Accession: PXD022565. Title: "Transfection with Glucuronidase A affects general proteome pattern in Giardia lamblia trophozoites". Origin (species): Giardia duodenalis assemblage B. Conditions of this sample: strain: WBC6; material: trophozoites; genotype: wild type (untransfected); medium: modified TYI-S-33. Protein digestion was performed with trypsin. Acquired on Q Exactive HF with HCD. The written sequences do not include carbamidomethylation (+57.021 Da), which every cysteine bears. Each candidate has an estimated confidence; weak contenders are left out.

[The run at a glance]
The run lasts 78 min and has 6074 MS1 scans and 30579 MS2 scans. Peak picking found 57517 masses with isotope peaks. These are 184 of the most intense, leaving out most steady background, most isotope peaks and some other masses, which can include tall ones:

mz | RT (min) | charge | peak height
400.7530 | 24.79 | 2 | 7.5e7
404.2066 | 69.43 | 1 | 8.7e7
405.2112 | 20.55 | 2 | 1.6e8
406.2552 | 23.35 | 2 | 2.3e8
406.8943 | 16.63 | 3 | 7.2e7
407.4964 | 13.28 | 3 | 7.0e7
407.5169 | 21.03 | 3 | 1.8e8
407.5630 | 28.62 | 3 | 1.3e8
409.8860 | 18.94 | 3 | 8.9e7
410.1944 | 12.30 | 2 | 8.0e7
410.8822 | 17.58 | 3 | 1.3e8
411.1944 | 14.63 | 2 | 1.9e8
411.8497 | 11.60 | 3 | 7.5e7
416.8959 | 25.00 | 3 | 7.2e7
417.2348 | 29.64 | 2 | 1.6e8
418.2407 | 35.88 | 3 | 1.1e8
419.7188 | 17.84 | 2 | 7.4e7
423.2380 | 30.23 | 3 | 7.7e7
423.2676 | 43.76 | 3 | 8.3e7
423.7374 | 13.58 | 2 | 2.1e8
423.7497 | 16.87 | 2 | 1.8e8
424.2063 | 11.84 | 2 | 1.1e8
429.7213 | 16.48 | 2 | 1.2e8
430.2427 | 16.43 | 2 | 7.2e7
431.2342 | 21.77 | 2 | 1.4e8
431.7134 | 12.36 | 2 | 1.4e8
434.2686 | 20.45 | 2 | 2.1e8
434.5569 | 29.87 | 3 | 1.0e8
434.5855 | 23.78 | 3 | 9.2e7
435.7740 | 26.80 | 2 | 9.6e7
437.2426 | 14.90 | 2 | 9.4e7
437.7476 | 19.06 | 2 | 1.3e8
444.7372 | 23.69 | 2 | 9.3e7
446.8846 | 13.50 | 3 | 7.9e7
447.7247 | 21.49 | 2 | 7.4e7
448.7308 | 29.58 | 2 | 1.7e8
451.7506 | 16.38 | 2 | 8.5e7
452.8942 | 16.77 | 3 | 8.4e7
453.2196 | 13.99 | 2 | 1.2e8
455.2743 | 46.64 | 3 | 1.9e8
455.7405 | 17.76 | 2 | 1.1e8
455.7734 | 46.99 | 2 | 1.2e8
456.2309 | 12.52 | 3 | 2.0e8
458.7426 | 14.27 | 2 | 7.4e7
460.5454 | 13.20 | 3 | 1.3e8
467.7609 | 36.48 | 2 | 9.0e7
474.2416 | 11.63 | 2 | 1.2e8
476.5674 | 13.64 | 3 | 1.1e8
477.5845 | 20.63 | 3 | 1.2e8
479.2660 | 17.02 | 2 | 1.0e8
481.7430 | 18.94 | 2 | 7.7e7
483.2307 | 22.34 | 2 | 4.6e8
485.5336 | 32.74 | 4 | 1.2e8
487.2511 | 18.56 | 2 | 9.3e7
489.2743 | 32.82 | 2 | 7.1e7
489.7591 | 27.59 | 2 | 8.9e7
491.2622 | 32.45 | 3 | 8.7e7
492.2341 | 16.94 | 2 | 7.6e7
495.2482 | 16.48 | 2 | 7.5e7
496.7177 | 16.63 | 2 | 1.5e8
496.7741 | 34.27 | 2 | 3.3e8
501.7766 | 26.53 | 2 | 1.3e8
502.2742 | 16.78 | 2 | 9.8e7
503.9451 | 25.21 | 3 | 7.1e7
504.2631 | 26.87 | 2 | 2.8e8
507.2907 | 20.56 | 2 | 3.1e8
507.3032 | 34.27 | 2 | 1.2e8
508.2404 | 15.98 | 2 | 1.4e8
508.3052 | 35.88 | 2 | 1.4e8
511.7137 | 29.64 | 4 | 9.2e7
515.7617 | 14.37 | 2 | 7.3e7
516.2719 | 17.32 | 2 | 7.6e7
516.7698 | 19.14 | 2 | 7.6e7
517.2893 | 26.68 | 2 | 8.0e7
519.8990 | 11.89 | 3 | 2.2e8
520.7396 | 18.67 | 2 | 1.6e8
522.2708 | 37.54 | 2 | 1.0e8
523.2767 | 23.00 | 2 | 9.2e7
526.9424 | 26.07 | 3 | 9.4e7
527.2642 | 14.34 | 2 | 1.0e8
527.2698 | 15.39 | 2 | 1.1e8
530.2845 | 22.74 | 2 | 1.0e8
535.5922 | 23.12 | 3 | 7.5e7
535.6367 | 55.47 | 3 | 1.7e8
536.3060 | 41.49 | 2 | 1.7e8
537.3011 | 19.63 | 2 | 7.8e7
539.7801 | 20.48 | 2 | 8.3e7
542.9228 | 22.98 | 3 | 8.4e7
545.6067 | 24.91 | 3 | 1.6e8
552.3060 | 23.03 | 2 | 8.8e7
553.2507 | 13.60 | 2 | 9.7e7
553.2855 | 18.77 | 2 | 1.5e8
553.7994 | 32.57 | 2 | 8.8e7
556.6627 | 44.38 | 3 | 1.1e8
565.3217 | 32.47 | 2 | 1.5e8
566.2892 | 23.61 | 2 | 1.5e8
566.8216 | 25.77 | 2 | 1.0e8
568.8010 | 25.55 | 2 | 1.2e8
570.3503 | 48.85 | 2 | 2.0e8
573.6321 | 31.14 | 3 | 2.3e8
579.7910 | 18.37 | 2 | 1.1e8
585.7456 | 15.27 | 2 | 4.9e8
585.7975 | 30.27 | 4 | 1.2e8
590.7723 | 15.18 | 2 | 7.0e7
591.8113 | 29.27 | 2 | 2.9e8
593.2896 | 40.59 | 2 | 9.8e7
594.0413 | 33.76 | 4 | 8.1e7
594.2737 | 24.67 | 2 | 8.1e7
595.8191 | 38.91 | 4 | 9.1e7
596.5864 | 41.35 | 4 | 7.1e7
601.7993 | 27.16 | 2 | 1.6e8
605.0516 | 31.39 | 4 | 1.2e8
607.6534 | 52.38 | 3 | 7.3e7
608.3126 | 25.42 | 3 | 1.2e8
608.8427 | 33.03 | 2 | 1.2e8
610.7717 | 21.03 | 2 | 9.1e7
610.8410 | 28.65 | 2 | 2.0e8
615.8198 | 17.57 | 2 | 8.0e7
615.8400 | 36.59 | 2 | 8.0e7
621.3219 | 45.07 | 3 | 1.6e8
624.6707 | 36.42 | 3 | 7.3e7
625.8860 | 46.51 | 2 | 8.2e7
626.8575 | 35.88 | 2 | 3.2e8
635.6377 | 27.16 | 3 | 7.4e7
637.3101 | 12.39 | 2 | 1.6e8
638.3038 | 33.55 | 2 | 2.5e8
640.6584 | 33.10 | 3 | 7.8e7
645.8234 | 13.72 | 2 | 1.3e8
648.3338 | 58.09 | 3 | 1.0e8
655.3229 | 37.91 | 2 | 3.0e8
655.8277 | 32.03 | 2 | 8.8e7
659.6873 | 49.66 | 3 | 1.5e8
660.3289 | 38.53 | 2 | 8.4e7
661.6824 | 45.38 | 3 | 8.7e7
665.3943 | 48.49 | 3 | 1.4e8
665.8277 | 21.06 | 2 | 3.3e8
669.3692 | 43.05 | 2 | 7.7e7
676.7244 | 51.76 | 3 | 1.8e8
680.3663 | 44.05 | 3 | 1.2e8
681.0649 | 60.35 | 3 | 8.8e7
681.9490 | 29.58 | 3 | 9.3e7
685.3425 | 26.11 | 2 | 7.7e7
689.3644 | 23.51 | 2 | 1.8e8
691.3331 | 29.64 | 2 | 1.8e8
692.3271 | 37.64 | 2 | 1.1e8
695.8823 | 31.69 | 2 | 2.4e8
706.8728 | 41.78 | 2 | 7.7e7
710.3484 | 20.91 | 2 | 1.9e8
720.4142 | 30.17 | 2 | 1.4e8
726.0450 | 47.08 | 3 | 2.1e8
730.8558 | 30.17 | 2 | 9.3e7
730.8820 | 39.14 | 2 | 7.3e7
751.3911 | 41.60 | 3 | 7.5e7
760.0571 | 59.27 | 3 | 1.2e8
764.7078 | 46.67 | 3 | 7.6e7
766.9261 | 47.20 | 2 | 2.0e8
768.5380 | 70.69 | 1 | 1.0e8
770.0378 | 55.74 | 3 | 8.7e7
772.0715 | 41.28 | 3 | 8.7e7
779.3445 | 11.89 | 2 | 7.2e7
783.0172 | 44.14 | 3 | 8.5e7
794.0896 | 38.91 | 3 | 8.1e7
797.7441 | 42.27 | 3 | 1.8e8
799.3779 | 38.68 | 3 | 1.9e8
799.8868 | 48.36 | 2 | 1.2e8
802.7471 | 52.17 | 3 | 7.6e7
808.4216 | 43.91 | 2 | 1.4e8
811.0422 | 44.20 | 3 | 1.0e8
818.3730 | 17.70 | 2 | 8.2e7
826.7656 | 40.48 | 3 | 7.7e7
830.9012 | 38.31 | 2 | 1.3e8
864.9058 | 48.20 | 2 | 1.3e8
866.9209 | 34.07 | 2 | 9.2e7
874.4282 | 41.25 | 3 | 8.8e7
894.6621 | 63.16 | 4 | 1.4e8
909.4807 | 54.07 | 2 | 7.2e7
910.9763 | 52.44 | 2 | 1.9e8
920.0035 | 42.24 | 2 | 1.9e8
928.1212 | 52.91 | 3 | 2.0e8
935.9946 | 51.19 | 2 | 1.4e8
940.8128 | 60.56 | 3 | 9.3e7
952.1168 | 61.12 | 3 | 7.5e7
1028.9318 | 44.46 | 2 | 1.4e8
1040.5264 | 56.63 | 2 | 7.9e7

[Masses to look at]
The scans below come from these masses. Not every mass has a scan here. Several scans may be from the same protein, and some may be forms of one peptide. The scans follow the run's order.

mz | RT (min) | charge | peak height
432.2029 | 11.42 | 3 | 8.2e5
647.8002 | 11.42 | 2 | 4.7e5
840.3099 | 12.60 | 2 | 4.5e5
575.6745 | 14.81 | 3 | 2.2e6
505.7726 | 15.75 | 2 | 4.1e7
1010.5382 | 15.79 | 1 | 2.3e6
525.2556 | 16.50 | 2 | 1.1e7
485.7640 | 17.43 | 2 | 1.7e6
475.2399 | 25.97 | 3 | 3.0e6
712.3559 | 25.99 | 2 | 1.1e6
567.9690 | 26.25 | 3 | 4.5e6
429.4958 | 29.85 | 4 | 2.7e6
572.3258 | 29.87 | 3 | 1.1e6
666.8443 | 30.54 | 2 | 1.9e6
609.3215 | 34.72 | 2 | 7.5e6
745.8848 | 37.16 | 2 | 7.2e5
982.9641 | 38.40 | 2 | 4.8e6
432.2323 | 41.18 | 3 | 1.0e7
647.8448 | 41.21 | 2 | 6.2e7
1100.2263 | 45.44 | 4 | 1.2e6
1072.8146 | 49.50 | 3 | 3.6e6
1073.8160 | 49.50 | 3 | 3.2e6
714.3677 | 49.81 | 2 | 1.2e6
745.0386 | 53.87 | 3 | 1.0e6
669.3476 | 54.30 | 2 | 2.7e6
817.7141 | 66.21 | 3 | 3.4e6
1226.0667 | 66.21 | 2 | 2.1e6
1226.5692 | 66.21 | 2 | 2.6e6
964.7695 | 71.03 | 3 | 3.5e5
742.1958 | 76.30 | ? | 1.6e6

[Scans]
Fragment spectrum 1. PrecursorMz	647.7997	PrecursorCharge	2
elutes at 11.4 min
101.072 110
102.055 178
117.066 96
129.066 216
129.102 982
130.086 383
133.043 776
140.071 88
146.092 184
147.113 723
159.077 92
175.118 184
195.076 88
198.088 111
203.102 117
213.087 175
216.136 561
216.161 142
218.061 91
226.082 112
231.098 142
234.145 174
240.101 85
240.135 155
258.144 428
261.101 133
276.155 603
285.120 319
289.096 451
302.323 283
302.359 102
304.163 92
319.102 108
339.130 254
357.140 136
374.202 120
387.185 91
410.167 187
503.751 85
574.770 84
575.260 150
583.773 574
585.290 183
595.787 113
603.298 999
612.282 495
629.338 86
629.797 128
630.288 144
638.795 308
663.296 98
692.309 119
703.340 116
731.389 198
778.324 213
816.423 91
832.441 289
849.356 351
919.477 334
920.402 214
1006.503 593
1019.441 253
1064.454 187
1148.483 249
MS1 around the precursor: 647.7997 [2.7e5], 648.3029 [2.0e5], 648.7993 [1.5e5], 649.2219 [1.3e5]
Ranked matches:
#1 AGCSSTKPTEEK: near certain, 99%
Annotation:
147.113: y1
276.155: y2
603.298: y5
731.389: y6
832.441: y7
919.477: y8
1006.503: y9
503.751: y9++
583.773: y10++
612.282: y11++
129.066: b2
289.096: b3
692.309: b7
1019.441: b10
1148.483: b11
129.102: y1-H2O
130.086: y1-NH3
258.144: y2-H2O
387.185: y3-H2O
585.290: y5-H2O
574.770: y10-H2O++
575.260: y10-NH3++
101.072: a2
261.101: a3
638.795: precursor-H2O++
203.102: int. TE-CO
213.087: int. TE-H2O
218.061: int. GC
231.098: int. TE
102.055: immonium E
133.043: immonium C(cam)

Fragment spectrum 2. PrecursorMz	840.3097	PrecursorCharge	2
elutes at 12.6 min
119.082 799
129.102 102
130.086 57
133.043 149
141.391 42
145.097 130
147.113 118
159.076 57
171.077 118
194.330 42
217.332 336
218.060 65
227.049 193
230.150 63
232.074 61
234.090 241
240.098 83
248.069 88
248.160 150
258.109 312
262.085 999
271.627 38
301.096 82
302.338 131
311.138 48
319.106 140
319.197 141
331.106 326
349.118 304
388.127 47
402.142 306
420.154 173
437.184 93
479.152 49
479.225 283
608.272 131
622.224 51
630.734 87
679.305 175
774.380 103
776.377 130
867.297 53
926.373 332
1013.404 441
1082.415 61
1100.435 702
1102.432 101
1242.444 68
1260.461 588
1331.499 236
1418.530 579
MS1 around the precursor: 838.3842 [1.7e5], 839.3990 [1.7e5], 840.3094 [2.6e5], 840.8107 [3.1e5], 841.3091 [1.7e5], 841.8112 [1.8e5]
Ranked matches:
#1 TCSACSSSCAECATK: near certain, 99%
Annotation:
147.113: y1
248.160: y2
319.197: y3
479.225: y4
608.272: y5
679.305: y6
926.373: y8
1013.404: y9
1100.435: y10
1260.461: y11
630.734: y11++
1331.499: y12
1418.530: y13
262.085: b2
349.118: b3
420.154: b4
129.102: y1-H2O
130.086: y1-NH3
230.150: y2-H2O
1082.415: y10-H2O
1242.444: y11-H2O
622.224: y11-NH3++
331.106: b3-H2O
402.142: b4-H2O
234.090: a2
159.076: int. SA
232.074: int. AC
248.069: int. CS
301.096: int. CSA-H2O
319.106: int. CSA
133.043: immonium C(cam)

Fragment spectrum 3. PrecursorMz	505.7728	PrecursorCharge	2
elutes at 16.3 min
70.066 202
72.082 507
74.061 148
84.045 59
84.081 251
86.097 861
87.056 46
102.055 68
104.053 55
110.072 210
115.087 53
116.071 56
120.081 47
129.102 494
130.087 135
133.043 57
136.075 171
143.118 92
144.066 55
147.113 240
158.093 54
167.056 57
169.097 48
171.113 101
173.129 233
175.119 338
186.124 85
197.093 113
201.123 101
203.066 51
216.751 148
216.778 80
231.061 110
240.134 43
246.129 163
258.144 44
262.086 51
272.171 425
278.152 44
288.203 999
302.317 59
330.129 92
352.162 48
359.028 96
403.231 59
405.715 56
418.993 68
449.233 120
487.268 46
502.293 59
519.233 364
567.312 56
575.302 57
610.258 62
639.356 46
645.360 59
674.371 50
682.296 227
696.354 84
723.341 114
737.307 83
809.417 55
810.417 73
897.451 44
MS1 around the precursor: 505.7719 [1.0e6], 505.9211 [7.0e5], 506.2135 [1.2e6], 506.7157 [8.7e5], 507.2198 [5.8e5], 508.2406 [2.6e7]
Ranked matches:
#1 LSGNHVDIR: near certain, 99%
Annotation:
175.119: y1
288.203: y2
403.231: y3
502.293: y4
639.356: y5
810.417: y7
405.715: y7++
897.451: y8
449.233: y8++
201.123: b2
258.144: b3
723.341: b7
158.093: y1-NH3
240.134: b3-H2O
173.129: a2
352.162: int. HVD
72.082: immonium V
86.097: immonium L/I
87.056: immonium N
110.072: immonium H

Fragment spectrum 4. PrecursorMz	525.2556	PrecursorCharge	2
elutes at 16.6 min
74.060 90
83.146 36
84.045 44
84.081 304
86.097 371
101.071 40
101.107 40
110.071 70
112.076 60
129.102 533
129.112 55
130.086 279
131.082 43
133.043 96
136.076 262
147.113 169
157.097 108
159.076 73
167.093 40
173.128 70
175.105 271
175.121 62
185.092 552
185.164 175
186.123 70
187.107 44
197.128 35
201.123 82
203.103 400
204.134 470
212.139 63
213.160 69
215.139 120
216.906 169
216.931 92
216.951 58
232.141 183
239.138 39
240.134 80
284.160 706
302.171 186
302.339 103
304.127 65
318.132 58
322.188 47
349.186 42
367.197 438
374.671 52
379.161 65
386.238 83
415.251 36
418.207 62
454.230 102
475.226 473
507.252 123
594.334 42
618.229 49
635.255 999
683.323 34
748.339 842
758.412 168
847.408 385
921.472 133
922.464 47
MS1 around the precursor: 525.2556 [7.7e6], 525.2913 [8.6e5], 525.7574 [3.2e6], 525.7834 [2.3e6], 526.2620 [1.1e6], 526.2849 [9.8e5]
Ranked matches:
#1 TTVLCGGEGR: near certain, 99%
Annotation:
175.121: y1
232.141: y2
418.207: y4
475.226: y5
635.255: y6
318.132: y6++
748.339: y7
374.671: y7++
847.408: y8
203.103: b2
302.171: b3
415.251: b4
618.229: y6-NH3
185.092: b2-H2O
284.160: b3-H2O
74.060: a1
175.105: a2
173.128: int. TV-CO
185.164: int. VL-CO
201.123: int. TV
213.160: int. VL
84.045: immonium E-H2O
86.097: immonium L/I
129.112: immonium R
133.043: immonium C(cam)

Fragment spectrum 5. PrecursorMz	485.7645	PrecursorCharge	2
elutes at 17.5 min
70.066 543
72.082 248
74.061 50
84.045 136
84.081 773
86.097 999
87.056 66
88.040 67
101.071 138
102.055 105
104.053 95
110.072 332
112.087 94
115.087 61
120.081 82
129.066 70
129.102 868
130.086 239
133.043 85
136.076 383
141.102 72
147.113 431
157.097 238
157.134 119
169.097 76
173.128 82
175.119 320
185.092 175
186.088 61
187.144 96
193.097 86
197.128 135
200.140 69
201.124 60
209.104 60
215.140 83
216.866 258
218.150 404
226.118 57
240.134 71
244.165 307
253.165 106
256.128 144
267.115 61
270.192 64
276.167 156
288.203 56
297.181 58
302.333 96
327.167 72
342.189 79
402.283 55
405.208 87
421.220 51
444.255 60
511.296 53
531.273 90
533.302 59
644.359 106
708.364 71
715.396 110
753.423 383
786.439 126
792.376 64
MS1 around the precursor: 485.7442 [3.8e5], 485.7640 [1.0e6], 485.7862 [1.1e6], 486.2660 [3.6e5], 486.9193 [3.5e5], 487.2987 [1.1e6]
Ranked matches:
#1 SPAALSAEPK: near certain, 99%
Annotation:
147.113: y1
244.165: y2
531.273: y5
644.359: y6
715.396: y7
786.439: y8
185.092: b2
256.128: b3
327.167: b4
129.102: y1-H2O
130.086: y1-NH3
157.097: a2
240.134: int. PAA
70.066: immonium P
84.045: immonium E-H2O
84.081: immonium K-NH3
86.097: immonium L/I
102.055: immonium E

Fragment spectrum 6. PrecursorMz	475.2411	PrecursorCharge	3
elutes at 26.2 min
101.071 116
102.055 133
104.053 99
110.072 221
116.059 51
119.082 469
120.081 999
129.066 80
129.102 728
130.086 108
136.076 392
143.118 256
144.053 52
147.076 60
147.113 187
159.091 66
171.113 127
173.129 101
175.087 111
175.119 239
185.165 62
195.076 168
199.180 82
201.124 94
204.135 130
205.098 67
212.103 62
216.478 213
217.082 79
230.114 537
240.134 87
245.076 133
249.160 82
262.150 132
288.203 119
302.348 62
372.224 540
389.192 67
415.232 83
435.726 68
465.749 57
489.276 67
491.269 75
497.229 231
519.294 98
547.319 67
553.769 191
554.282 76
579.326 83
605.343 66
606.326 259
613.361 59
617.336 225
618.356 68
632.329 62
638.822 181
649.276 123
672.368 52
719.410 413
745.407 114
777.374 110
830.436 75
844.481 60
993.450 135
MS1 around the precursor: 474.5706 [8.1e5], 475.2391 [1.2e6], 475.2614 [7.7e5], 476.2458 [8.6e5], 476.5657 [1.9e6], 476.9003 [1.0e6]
Ranked matches:
#1 FGILSEKEEESR: near certain, 99%
Annotation:
175.119: y1
262.150: y2
649.276: y5
777.374: y6
389.192: y6++
993.450: y8
497.229: y8++
553.769: y9++
638.822: y11++
205.098: b2
102.055: immonium E
120.081: immonium F

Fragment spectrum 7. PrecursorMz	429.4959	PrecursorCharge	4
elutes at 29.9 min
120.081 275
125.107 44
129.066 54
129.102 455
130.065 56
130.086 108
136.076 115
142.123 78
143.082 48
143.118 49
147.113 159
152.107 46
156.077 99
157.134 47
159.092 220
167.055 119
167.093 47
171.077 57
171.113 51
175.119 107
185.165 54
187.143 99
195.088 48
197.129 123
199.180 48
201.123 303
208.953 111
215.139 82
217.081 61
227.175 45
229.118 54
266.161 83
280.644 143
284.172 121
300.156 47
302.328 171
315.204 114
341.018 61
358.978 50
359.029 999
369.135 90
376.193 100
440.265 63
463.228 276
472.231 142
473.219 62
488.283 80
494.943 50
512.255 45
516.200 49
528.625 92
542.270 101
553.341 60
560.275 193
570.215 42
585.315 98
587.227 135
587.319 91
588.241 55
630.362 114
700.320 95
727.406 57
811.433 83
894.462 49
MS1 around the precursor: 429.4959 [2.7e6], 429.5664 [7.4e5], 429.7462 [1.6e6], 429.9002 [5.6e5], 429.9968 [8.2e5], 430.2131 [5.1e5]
Ranked matches:
#1 LTDIDRPLTHLVGHK: very likely, 90%
Annotation:
147.113: y1
284.172: y2
440.265: y4
553.341: y5
215.139: b2
811.433: b7
129.102: y1-H2O
130.086: y1-NH3
266.161: y2-H2O
197.129: b2-H2O
187.143: a2

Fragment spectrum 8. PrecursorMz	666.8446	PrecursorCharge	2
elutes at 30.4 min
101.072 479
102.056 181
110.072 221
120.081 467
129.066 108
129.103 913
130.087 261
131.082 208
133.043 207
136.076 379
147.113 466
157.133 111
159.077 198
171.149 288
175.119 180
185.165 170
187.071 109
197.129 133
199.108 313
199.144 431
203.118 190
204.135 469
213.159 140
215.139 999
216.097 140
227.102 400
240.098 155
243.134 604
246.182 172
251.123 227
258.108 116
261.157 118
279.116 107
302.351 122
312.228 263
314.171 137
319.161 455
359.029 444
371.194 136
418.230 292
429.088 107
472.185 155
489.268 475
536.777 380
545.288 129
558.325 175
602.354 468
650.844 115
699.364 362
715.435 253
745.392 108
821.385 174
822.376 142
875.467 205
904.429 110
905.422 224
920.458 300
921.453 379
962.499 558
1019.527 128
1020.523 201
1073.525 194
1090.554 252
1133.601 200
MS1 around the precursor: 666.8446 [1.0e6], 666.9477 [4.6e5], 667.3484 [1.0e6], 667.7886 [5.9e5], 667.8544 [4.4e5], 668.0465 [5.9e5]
Ranked matches:
#1 LEQSCILAVDGK: near certain, 99%
Annotation:
147.113: y1
204.135: y2
319.161: y3
418.230: y4
489.268: y5
602.354: y6
715.435: y7
875.467: y8
962.499: y9
1090.554: y10
243.134: b2
371.194: b3
129.103: y1-H2O
130.087: y1-NH3
1073.525: y10-NH3
536.777: y10-H2O++
215.139: a2
101.072: immonium Q
102.056: immonium E
133.043: immonium C(cam)

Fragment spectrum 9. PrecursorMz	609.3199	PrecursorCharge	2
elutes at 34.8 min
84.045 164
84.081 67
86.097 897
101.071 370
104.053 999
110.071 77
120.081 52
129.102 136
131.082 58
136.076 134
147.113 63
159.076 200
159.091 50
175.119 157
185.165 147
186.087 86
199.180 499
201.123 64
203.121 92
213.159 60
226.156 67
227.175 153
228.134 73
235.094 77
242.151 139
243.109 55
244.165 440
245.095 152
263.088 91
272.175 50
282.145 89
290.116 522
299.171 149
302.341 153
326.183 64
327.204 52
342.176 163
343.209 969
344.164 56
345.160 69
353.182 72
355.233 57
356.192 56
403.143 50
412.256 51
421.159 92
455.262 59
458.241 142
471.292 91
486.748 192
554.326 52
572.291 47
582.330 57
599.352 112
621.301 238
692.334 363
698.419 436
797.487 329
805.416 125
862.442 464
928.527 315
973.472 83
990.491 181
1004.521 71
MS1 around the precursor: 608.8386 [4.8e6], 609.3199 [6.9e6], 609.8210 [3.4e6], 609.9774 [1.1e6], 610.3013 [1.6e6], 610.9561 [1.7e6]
Ranked matches:
#1 TGMMVVQNLPK: near certain, 99%
Annotation:
147.113: y1
244.165: y2
471.292: y4
599.352: y5
698.419: y6
797.487: y7
928.527: y8
159.076: b2
290.116: b3
421.159: b4
129.102: y1-H2O
226.156: y2-H2O
582.330: y5-NH3
403.143: b4-H2O
131.082: a2
327.204: int. VVQ
342.176: int. VQN
356.192: int. QNL
455.262: int. VQNL
458.241: int. MVVQ
84.045: immonium Q-NH3
84.081: immonium K-NH3
86.097: immonium L/I
101.071: immonium Q
104.053: immonium M
Probable co-eluting peptide: LLQGLAYDPAR (2+), giving y1 175.119, b2 227.175, y3 343.209, b3 355.233, b4 412.256, y5 621.301, y6 692.334, y7 805.416, y8 862.442

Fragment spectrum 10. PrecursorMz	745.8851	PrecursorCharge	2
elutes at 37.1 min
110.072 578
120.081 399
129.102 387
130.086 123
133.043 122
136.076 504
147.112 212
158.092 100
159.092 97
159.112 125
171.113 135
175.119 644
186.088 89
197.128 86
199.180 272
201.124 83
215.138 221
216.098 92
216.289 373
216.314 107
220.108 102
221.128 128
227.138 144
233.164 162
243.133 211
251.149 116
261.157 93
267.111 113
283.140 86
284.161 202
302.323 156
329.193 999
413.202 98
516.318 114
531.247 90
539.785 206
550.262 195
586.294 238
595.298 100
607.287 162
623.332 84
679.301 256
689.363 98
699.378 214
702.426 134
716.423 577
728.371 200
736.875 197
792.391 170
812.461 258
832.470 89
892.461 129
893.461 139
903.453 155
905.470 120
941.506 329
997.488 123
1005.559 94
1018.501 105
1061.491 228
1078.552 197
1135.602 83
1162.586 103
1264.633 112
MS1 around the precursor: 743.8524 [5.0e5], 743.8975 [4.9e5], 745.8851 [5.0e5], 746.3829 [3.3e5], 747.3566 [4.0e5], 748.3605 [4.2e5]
Ranked matches:
#1 (ac)-ALGEHELLAADGPR: near certain, 99%
Annotation:
175.119: y1
329.193: y3
586.294: y6
699.378: y7
812.461: y8
941.506: y9
1078.552: y10
539.785: y10++
1264.633: y12
689.363: y13++
227.138: b2
284.161: b3
413.202: b4
550.262: b5
679.301: b6
792.391: b7
905.470: b8
1162.586: b11
158.092: y1-NH3
595.298: y11-H2O++
736.875: precursor-H2O++
171.113: int. LG
215.138: int. EL-CO
243.133: int. EL
267.111: int. EH
110.072: immonium H

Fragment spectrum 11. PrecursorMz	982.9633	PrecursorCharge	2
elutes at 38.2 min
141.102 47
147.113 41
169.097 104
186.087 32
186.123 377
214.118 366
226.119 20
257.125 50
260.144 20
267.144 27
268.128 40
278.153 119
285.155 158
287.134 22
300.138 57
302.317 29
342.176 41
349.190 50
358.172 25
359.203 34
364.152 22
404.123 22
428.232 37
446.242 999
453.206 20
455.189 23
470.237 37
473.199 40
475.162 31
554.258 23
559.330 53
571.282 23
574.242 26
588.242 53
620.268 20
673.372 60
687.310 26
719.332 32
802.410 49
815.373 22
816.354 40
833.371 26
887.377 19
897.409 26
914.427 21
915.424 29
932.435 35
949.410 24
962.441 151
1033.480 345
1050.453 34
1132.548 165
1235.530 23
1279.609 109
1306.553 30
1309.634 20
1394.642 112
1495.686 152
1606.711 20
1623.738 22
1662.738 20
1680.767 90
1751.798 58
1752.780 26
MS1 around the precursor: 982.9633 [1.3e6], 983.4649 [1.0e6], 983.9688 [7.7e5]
Ranked matches:
#1 NVAGQTDFVACENIPAMK: near certain, 99%
Annotation:
147.113: y1
278.153: y2
349.190: y3
446.242: y4
559.330: y5
673.372: y6
802.410: y7
962.441: y8
1033.480: y9
1132.548: y10
1279.609: y11
1394.642: y12
1495.686: y13
1623.738: y14
1680.767: y15
1751.798: y16
214.118: b2
285.155: b3
342.176: b4
470.237: b5
571.282: b6
833.371: b8
260.144: y2-H2O
428.232: y4-H2O
1606.711: y14-NH3
267.144: b3-H2O
268.128: b3-NH3
453.206: b5-NH3
554.258: b6-NH3
815.373: b8-H2O
816.354: b8-NH3
914.427: b9-H2O
915.424: b9-NH3
186.123: a2
141.102: int. PA-CO
169.097: int. PA
186.087: int. GQ
257.125: int. AGQ
287.134: int. GQT
300.138: int. PAM
358.172: int. AGQT
364.152: int. TDF
404.123: int. CEN
475.162: int. ACEN

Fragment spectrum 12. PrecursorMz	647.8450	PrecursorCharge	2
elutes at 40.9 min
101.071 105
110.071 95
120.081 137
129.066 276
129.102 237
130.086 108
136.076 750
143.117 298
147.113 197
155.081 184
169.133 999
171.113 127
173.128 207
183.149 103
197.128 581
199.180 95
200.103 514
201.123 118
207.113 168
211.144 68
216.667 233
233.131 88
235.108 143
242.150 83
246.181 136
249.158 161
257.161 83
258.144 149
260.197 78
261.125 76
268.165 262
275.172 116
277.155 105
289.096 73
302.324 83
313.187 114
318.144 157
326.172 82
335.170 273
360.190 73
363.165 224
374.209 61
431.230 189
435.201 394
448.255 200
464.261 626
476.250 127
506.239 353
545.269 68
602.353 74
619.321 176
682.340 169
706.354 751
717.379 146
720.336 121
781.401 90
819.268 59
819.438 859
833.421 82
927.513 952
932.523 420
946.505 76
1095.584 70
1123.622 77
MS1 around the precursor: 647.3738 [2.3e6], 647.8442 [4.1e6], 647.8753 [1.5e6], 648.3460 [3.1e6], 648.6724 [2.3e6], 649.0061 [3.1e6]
Ranked matches:
#1 GAAYLLSLACQK: near certain, 99%
Annotation:
147.113: y1
275.172: y2
435.201: y3
506.239: y4
619.321: y5
706.354: y6
819.438: y7
932.523: y8
1095.584: y9
129.066: b2
200.103: b3
363.165: b4
476.250: b5
129.102: y1-H2O
130.086: y1-NH3
257.161: y2-H2O
258.144: y2-NH3
101.071: a2
335.170: a4
448.255: a5
136.076: immonium Y
Probable co-eluting peptide: AVPVPLDIQDVK (2+), giving b2 171.113, y2 246.181, b3 268.165, y5 602.353, y6 717.379, y8 927.513

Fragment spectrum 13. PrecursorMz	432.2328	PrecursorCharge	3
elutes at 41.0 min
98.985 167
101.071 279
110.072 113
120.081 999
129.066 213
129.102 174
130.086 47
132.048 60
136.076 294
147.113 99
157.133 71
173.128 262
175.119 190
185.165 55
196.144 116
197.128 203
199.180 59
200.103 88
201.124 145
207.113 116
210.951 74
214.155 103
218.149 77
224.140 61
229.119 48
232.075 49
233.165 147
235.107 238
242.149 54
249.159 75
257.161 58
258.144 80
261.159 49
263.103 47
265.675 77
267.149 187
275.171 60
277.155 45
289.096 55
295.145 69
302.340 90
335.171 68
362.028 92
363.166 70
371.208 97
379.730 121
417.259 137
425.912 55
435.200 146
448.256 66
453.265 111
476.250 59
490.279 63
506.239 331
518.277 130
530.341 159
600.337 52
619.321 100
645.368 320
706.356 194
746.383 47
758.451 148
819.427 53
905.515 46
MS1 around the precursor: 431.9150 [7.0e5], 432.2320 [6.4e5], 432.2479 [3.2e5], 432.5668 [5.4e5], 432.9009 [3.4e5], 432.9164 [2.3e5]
Same neutral mass as scan 12, at another charge and at about the same time. Shared peaks include scan 12's b4, b5, y1, y2, y3, y4, y5 and y6.
Ranked matches:
#1 GAAYLLSLACQK: near certain, 99%
Annotation:
147.113: y1
275.171: y2
435.200: y3
506.239: y4
619.321: y5
706.356: y6
129.066: b2
200.103: b3
363.166: b4
476.250: b5
129.102: y1-H2O
130.086: y1-NH3
257.161: y2-H2O
258.144: y2-NH3
101.071: a2
335.171: a4
448.256: a5
136.076: immonium Y

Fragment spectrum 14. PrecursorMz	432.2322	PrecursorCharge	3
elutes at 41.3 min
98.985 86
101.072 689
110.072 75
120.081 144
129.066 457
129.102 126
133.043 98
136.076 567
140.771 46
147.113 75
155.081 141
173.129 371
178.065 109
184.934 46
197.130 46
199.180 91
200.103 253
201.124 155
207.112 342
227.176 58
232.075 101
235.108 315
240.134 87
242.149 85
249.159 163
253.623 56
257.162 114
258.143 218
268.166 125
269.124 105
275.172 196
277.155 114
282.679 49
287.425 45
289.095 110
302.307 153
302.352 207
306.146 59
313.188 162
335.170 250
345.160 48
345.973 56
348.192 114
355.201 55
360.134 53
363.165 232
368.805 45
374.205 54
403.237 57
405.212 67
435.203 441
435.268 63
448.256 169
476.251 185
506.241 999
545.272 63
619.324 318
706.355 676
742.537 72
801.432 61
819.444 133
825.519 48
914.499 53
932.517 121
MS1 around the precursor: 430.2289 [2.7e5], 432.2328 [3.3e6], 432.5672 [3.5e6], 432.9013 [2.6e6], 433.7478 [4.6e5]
Same neutral mass as scan 12, at another charge and at about the same time. Shared peaks include that scan's y1, y2, y3, y4, y5, y6, y7 and y8.
Ranked matches:
#1 GAAYLLSLACQK: near certain, 99%
Annotation:
147.113: y1
275.172: y2
435.203: y3
506.241: y4
253.623: y4++
619.324: y5
706.355: y6
819.444: y7
932.517: y8
129.066: b2
200.103: b3
363.165: b4
476.251: b5
129.102: y1-H2O
257.162: y2-H2O
258.143: y2-NH3
801.432: y7-H2O
345.160: b4-H2O
101.072: a2
335.170: a4
448.256: a5
173.129: int. LS-CO
199.180: int. LL-CO
201.124: int. LS
207.112: int. AY-CO
227.176: int. LL
232.075: int. AC
235.108: int. AY
249.159: int. YL-CO
277.155: int. YL
289.095: int. CQ
306.146: int. AAY
348.192: int. AYL
360.134: int. ACQ
133.043: immonium C(cam)
136.076: immonium Y

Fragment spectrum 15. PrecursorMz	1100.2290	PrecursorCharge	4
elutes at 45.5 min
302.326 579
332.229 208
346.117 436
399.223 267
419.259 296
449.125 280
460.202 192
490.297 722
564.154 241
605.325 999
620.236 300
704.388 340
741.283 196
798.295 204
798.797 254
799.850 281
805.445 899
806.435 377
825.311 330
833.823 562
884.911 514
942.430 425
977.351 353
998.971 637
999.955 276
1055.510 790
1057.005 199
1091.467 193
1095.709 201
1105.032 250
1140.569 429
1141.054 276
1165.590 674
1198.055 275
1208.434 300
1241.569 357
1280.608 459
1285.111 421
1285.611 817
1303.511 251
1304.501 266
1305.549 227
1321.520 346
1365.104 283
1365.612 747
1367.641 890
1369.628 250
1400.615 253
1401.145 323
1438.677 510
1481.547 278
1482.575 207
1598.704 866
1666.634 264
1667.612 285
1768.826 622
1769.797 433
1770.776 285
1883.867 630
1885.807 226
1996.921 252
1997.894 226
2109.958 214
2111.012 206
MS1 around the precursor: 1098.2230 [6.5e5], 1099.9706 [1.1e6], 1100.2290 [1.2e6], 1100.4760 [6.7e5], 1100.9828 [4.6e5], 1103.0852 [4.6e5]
Ranked matches:
#1 CQCDYLHSGSLCNACSSDAVLIDGLCASDSCITVDASGKK via the M+3 peak: near certain, 98%
Annotation:
332.229: y3
419.259: y4
490.297: y5
605.325: y6
704.388: y7
805.445: y8
1165.590: y11
1280.608: y12
1367.641: y13
1438.677: y14
1598.704: y15
799.850: y15++
1768.826: y17
884.911: y17++
1883.867: y18
942.430: y18++
1996.921: y19
998.971: y19++
1055.510: y20++
1105.032: y21++
1140.569: y22++
1198.055: y23++
1241.569: y24++
1285.111: y25++
1365.104: y26++
449.125: b3
564.154: b4
977.351: b7
1208.434: b10
1321.520: b11
1481.547: b12
741.283: b12++
798.295: b13++
1666.634: b14
833.823: b14++
1769.797: y34-NH3++
1303.511: b11-H2O
1304.501: b11-NH3
825.311: b14-NH3++
346.117: int. CNA
399.223: int. DAVL
798.797: b13++ M+1
1285.611: y25++ M+1
1365.612: y26++ M+1

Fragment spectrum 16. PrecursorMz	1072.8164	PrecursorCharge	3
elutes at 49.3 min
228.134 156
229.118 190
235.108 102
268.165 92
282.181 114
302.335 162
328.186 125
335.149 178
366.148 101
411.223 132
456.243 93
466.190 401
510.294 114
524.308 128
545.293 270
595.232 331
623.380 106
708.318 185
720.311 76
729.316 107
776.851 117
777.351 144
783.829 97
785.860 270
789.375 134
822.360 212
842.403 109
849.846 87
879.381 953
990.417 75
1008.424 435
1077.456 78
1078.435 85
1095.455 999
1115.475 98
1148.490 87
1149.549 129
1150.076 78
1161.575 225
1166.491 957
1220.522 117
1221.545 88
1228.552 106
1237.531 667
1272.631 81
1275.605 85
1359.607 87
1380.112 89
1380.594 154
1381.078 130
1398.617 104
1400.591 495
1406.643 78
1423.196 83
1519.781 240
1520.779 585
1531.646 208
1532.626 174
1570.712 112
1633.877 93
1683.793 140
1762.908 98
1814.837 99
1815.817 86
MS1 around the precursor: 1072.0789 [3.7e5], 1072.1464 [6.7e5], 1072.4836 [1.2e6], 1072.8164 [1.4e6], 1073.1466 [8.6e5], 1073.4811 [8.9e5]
Ranked matches:
#1 CIQSFHGALDCYNMLMNPNYELPTEAK: toss-up, 60%
Annotation:
545.293: y5
1161.575: y10
1275.605: y11
1406.643: y12
783.829: b13++
Probable co-eluting peptide: IDVQGGLQDDHGYTALMYAASEGNLEMCR (3+), giving b2 229.118, b3 328.186, y2 335.149, b4 456.243, y3 466.190, y4 595.232, y5 708.318, y6 822.360, y7 879.381, y8 1008.424, y9 1095.455, y10 1166.491, y11 1237.531, b13 1398.617, y12 1400.591, b15 1570.712, b16 1683.793, b17 1814.837

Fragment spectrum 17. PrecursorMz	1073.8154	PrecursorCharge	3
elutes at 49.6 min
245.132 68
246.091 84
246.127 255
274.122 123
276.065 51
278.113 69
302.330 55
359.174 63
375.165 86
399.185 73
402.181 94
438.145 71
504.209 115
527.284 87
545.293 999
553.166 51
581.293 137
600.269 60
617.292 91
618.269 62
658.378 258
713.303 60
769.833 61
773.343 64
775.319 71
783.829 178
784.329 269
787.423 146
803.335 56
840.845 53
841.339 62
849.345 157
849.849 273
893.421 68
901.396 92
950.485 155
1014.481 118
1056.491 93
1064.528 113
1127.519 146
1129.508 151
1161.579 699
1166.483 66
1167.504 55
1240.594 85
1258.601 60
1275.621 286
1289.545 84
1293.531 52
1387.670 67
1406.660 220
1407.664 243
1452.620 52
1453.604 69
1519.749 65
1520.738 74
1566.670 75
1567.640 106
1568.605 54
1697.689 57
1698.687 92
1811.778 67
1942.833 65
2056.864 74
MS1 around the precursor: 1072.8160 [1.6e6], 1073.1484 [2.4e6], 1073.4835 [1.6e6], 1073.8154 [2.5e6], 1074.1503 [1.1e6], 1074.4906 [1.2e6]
Ranked matches:
#1 CIQSFHGALDCYNMLMNPNYELPTEAK via the M+3 peak: near certain, 98%
Annotation:
545.293: y5
658.378: y6
787.423: y7
950.485: y8
1064.528: y9
1161.579: y10
581.293: y10++
1275.621: y11
1406.660: y12
1519.749: y13
274.122: b2
402.181: b3
773.343: b6
901.396: b8
1014.481: b9
1129.508: b10
1289.545: b11
783.829: b13++
1697.689: b14
849.345: b14++
527.284: y5-H2O
1258.601: y11-NH3
618.269: b5-H2O
775.319: b13-NH3++
246.127: a2
245.132: int. ML
246.091: int. NM
276.065: int. DC
278.113: int. YN
359.174: int. NML
375.165: int. PNY
399.185: int. PTEA
438.145: int. CYN
504.209: int. PNYE
617.292: int. PNYEL
784.329: b13++ M+1
849.849: b14++ M+1
1407.664: y12 M+1
1698.687: b14 M+1

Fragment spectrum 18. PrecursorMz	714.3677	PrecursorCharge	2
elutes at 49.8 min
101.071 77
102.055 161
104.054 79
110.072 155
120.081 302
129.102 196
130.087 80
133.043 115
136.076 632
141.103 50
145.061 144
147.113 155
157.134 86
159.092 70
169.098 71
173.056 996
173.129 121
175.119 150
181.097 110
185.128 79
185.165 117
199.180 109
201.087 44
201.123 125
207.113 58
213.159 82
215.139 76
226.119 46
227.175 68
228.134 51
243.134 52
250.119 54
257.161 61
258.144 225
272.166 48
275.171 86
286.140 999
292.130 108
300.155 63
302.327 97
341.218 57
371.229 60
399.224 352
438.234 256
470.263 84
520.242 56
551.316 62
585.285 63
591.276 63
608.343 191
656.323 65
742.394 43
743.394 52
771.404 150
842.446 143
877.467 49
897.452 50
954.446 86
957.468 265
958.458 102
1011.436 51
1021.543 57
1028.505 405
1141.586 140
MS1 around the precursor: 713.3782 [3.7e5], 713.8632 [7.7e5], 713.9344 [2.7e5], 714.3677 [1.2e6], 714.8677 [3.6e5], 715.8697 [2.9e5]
Ranked matches:
#1 VASFRYLSAEER: long shot, 20%
#2 AIDVANCQLGHTK via the M+1 peak: long shot, 10%
Annotation, assuming the first:
175.119: y1
591.276: y5
258.144: b3
656.323: y11-NH3++
102.055: immonium E
120.081: immonium F
136.076: immonium Y

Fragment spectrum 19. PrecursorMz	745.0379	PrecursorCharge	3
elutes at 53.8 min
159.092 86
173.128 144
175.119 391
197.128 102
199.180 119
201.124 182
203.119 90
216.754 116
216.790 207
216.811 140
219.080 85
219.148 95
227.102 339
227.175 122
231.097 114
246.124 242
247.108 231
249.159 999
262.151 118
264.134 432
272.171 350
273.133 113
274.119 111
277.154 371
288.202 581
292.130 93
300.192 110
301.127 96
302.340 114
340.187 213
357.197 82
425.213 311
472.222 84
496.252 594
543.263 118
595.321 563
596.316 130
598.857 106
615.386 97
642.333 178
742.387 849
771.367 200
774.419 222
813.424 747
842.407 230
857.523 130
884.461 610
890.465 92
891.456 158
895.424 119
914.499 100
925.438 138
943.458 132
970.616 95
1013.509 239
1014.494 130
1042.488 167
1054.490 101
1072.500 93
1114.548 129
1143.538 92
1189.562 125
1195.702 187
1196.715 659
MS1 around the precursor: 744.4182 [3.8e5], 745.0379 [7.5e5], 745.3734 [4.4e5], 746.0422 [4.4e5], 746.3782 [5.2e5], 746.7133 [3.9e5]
Ranked matches:
#1 LYPMKDAVEATEAAFVAYSR via the M+1 peak: near certain, 99%
Annotation:
175.119: y1
262.151: y2
425.213: y3
496.252: y4
595.321: y5
742.387: y6
813.424: y7
884.461: y8
1013.509: y9
1114.548: y10
277.154: b2
249.159: a2
231.097: int. TE
357.197: int. PMK
472.222: int. PMKD
543.263: int. PMKDA

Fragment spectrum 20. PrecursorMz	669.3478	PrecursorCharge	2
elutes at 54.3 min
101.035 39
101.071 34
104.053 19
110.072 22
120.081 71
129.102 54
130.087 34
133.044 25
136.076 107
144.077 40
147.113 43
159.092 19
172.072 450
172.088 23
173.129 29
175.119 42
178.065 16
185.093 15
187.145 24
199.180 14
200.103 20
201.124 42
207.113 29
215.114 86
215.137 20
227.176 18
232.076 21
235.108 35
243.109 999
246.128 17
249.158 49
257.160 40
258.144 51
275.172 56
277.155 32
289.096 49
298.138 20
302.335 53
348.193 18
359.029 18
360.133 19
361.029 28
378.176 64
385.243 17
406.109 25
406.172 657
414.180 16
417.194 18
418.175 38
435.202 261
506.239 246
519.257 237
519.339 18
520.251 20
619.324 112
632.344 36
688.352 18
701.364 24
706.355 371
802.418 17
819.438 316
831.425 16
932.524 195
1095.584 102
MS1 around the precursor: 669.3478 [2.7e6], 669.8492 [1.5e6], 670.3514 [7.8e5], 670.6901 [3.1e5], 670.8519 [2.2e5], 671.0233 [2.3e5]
Against scan 13, the neutral mass is about 43.00 Da heavier. Recurring here: that scan's y1, y2, y3, y4, y5 and y6. Moved by the same mass: that scan's b2 to 172.072, b3 to 243.109, b4 to 406.172, b5 to 519.257.
Ranked matches:
#1 (carb)-GAAYLLSLACQK: very likely, 90%
Annotation:
147.113: y1
275.172: y2
435.202: y3
506.239: y4
619.324: y5
706.355: y6
819.438: y7
932.524: y8
1095.584: y9
101.035: b1
172.072: b2
243.109: b3
406.172: b4
519.257: b5
632.344: b6
129.102: y1-H2O
130.087: y1-NH3
257.160: y2-H2O
258.144: y2-NH3
417.194: y3-H2O
418.175: y3-NH3
688.352: y6-H2O
802.418: y7-NH3
701.364: b7-H2O
144.077: a2
215.114: a3
378.176: a4
173.129: int. LS-CO
199.180: int. LL-CO
201.124: int. LS
207.113: int. AY-CO
227.176: int. LL
232.076: int. AC
235.108: int. AY
249.158: int. YL-CO
277.155: int. YL
289.096: int. CQ
348.193: int. AYL
360.133: int. ACQ
385.243: int. LSLA
101.071: immonium Q
133.044: immonium C(cam)
136.076: immonium Y

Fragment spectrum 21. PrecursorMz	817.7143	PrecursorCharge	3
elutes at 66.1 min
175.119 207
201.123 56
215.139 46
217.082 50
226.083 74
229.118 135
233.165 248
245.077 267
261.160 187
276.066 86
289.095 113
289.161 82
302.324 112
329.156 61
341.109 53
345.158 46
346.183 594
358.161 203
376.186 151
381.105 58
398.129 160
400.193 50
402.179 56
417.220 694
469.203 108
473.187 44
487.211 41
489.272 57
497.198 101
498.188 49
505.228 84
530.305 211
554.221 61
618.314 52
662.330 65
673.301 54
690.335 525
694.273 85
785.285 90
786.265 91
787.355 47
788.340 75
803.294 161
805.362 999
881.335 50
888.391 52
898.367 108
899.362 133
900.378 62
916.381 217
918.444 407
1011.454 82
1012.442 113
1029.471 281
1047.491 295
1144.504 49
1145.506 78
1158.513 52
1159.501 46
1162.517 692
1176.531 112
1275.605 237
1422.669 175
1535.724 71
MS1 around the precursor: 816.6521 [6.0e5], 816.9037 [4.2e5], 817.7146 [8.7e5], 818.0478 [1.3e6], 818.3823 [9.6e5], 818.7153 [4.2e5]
Ranked matches:
#1 ENDGVGCAILFIDEIDCIAGNR: near certain, 99%
Annotation:
175.119: y1
289.161: y2
346.183: y3
417.220: y4
530.305: y5
690.335: y6
805.362: y7
918.444: y8
1047.491: y9
1162.517: y10
1275.605: y11
1422.669: y12
803.294: b8
916.381: b9
1029.471: b10
1176.531: b11
329.156: y3-NH3
400.193: y4-NH3
673.301: y6-NH3
787.355: y7-H2O
788.340: y7-NH3
1144.504: y10-H2O
226.083: b2-H2O
341.109: b3-H2O
398.129: b4-H2O
497.198: b5-H2O
498.188: b5-NH3
554.221: b6-H2O
785.285: b8-H2O
786.265: b8-NH3
898.367: b9-H2O
899.362: b9-NH3
1011.454: b10-H2O
1012.442: b10-NH3
1158.513: b11-H2O
1159.501: b11-NH3
888.391: a9
201.123: int. ID-CO
217.082: int. DE-CO
229.118: int. ID
233.165: int. LF-CO
245.077: int. DE
261.160: int. LF
276.066: int. DC
289.095: int. GCA
345.158: int. CAI
358.161: int. IDE
376.186: int. FID
402.179: int. GCAI
473.187: int. DEID
489.272: int. LFID
505.228: int. FIDE

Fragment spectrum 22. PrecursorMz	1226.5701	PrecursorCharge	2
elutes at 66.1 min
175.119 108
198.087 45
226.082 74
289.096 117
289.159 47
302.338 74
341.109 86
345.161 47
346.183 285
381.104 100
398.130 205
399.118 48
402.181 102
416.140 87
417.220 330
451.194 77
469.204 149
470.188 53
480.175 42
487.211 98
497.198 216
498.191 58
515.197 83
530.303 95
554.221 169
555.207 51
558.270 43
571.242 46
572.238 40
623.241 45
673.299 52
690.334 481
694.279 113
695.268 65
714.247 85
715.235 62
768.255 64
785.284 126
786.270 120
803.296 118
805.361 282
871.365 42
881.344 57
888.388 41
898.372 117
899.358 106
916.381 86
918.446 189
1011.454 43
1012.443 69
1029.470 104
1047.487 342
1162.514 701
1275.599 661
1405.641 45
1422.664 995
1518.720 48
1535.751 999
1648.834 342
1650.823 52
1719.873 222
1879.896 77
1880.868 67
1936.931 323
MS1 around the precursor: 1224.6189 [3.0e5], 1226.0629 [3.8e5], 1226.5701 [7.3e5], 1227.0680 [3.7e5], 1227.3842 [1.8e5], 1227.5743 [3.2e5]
Ranked matches:
#1 ENDGVGCAILFIDEIDCIAGNR via the M+1 peak: near certain, 99%
Annotation:
175.119: y1
289.159: y2
346.183: y3
417.220: y4
530.303: y5
690.334: y6
805.361: y7
918.446: y8
1047.487: y9
1162.514: y10
1275.599: y11
1422.664: y12
1535.751: y13
1648.834: y14
1719.873: y15
1879.896: y16
1936.931: y17
416.140: b4
803.296: b8
916.381: b9
1029.470: b10
1405.641: y12-NH3
1518.720: y13-NH3
226.082: b2-H2O
341.109: b3-H2O
398.130: b4-H2O
399.118: b4-NH3
497.198: b5-H2O
554.221: b6-H2O
555.207: b6-NH3
714.247: b7-H2O
715.235: b7-NH3
785.284: b8-H2O
786.270: b8-NH3
898.372: b9-H2O
899.358: b9-NH3
1011.454: b10-H2O
1012.443: b10-NH3
888.388: a9
289.096: int. GCA
345.161: int. CAI
402.181: int. GCAI

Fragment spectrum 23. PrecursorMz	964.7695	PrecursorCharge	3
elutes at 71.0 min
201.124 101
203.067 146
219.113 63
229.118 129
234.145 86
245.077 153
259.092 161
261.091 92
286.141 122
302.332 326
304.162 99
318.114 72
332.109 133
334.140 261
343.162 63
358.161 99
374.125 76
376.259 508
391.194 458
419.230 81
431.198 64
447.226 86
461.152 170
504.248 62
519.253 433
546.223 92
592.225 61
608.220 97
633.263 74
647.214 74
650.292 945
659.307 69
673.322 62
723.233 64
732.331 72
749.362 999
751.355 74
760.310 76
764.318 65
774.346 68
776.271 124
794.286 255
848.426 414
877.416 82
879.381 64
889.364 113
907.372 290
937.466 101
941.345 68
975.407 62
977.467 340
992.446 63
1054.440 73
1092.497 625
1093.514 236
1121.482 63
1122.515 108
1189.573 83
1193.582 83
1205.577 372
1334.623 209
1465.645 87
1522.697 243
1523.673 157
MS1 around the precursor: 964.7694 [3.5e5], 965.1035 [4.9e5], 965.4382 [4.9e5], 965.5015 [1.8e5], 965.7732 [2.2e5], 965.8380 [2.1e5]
Ranked matches:
#1 SDEEFDAIFADLGM(ox)ELDEVVMQSER via the M+1 peak: very likely, 90%
Annotation:
304.162: y2
391.194: y3
519.253: y4
650.292: y5
749.362: y6
848.426: y7
977.467: y8
1092.497: y9
1205.577: y10
1334.623: y11
203.067: b2
332.109: b3
461.152: b4
608.220: b5
794.286: b7
907.372: b8
1054.440: b9
633.263: y5-NH3
732.331: y6-NH3
659.307: y11-NH3++
776.271: b7-H2O
889.364: b8-H2O
201.124: int. DL-CO
219.113: int. FA
229.118: int. DL
245.077: int. DE
259.092: int. EE
286.141: int. DLG
334.140: int. FDA
358.161: int. ELD
447.226: int. FDAI

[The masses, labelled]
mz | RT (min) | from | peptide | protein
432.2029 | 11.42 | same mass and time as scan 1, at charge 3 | AGCSSTKPTEEK | -
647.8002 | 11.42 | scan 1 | AGCSSTKPTEEK | -
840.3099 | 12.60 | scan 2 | TCSACSSSCAECATK | -
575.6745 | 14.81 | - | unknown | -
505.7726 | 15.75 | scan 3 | LSGNHVDIR | -
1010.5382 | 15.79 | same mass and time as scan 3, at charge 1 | LSGNHVDIR | -
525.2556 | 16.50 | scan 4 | TTVLCGGEGR | -
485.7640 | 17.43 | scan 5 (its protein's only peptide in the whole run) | SPAALSAEPK | EGF-like domain-containing protein (A0A132NZH9) (rests on one peptide)
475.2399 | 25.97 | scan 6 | FGILSEKEEESR | -
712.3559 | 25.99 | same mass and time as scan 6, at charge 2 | FGILSEKEEESR | -
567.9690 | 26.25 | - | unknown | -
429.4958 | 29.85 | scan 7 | LTDIDRPLTHLVGHK | -
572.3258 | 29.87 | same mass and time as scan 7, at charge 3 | LTDIDRPLTHLVGHK | -
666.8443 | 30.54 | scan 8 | LEQSCILAVDGK | -
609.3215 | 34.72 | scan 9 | TGMMVVQNLPK | Putative Polyadenylate-binding protein (A0A132P003)
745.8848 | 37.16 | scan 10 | (ac)-ALGEHELLAADGPR | -
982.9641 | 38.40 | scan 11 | NVAGQTDFVACENIPAMK | -
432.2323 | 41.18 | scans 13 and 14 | GAAYLLSLACQK | -
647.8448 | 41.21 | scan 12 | GAAYLLSLACQK | -
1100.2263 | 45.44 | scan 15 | CQCDYLHSGSLCNACSSDAVLIDGLCASDSCITVDASGKK via the M+3 peak | -
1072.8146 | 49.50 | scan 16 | CIQSFHGALDCYNMLMNPNYELPTEAK (uncertain) | -
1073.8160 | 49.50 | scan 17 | CIQSFHGALDCYNMLMNPNYELPTEAK via the M+3 peak | -
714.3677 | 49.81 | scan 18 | VASFRYLSAEER (only a guess) | Putative Polyadenylate-binding protein (A0A132P003), if the peptide is right
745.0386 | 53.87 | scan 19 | LYPMKDAVEATEAAFVAYSR via the M+1 peak | -
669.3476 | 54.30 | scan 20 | (carb)-GAAYLLSLACQK | -
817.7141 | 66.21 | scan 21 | ENDGVGCAILFIDEIDCIAGNR | -
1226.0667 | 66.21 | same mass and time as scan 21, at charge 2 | ENDGVGCAILFIDEIDCIAGNR | -
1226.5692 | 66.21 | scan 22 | ENDGVGCAILFIDEIDCIAGNR via the M+1 peak | -
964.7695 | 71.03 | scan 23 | SDEEFDAIFADLGM(ox)ELDEVVMQSER via the M+1 peak | -
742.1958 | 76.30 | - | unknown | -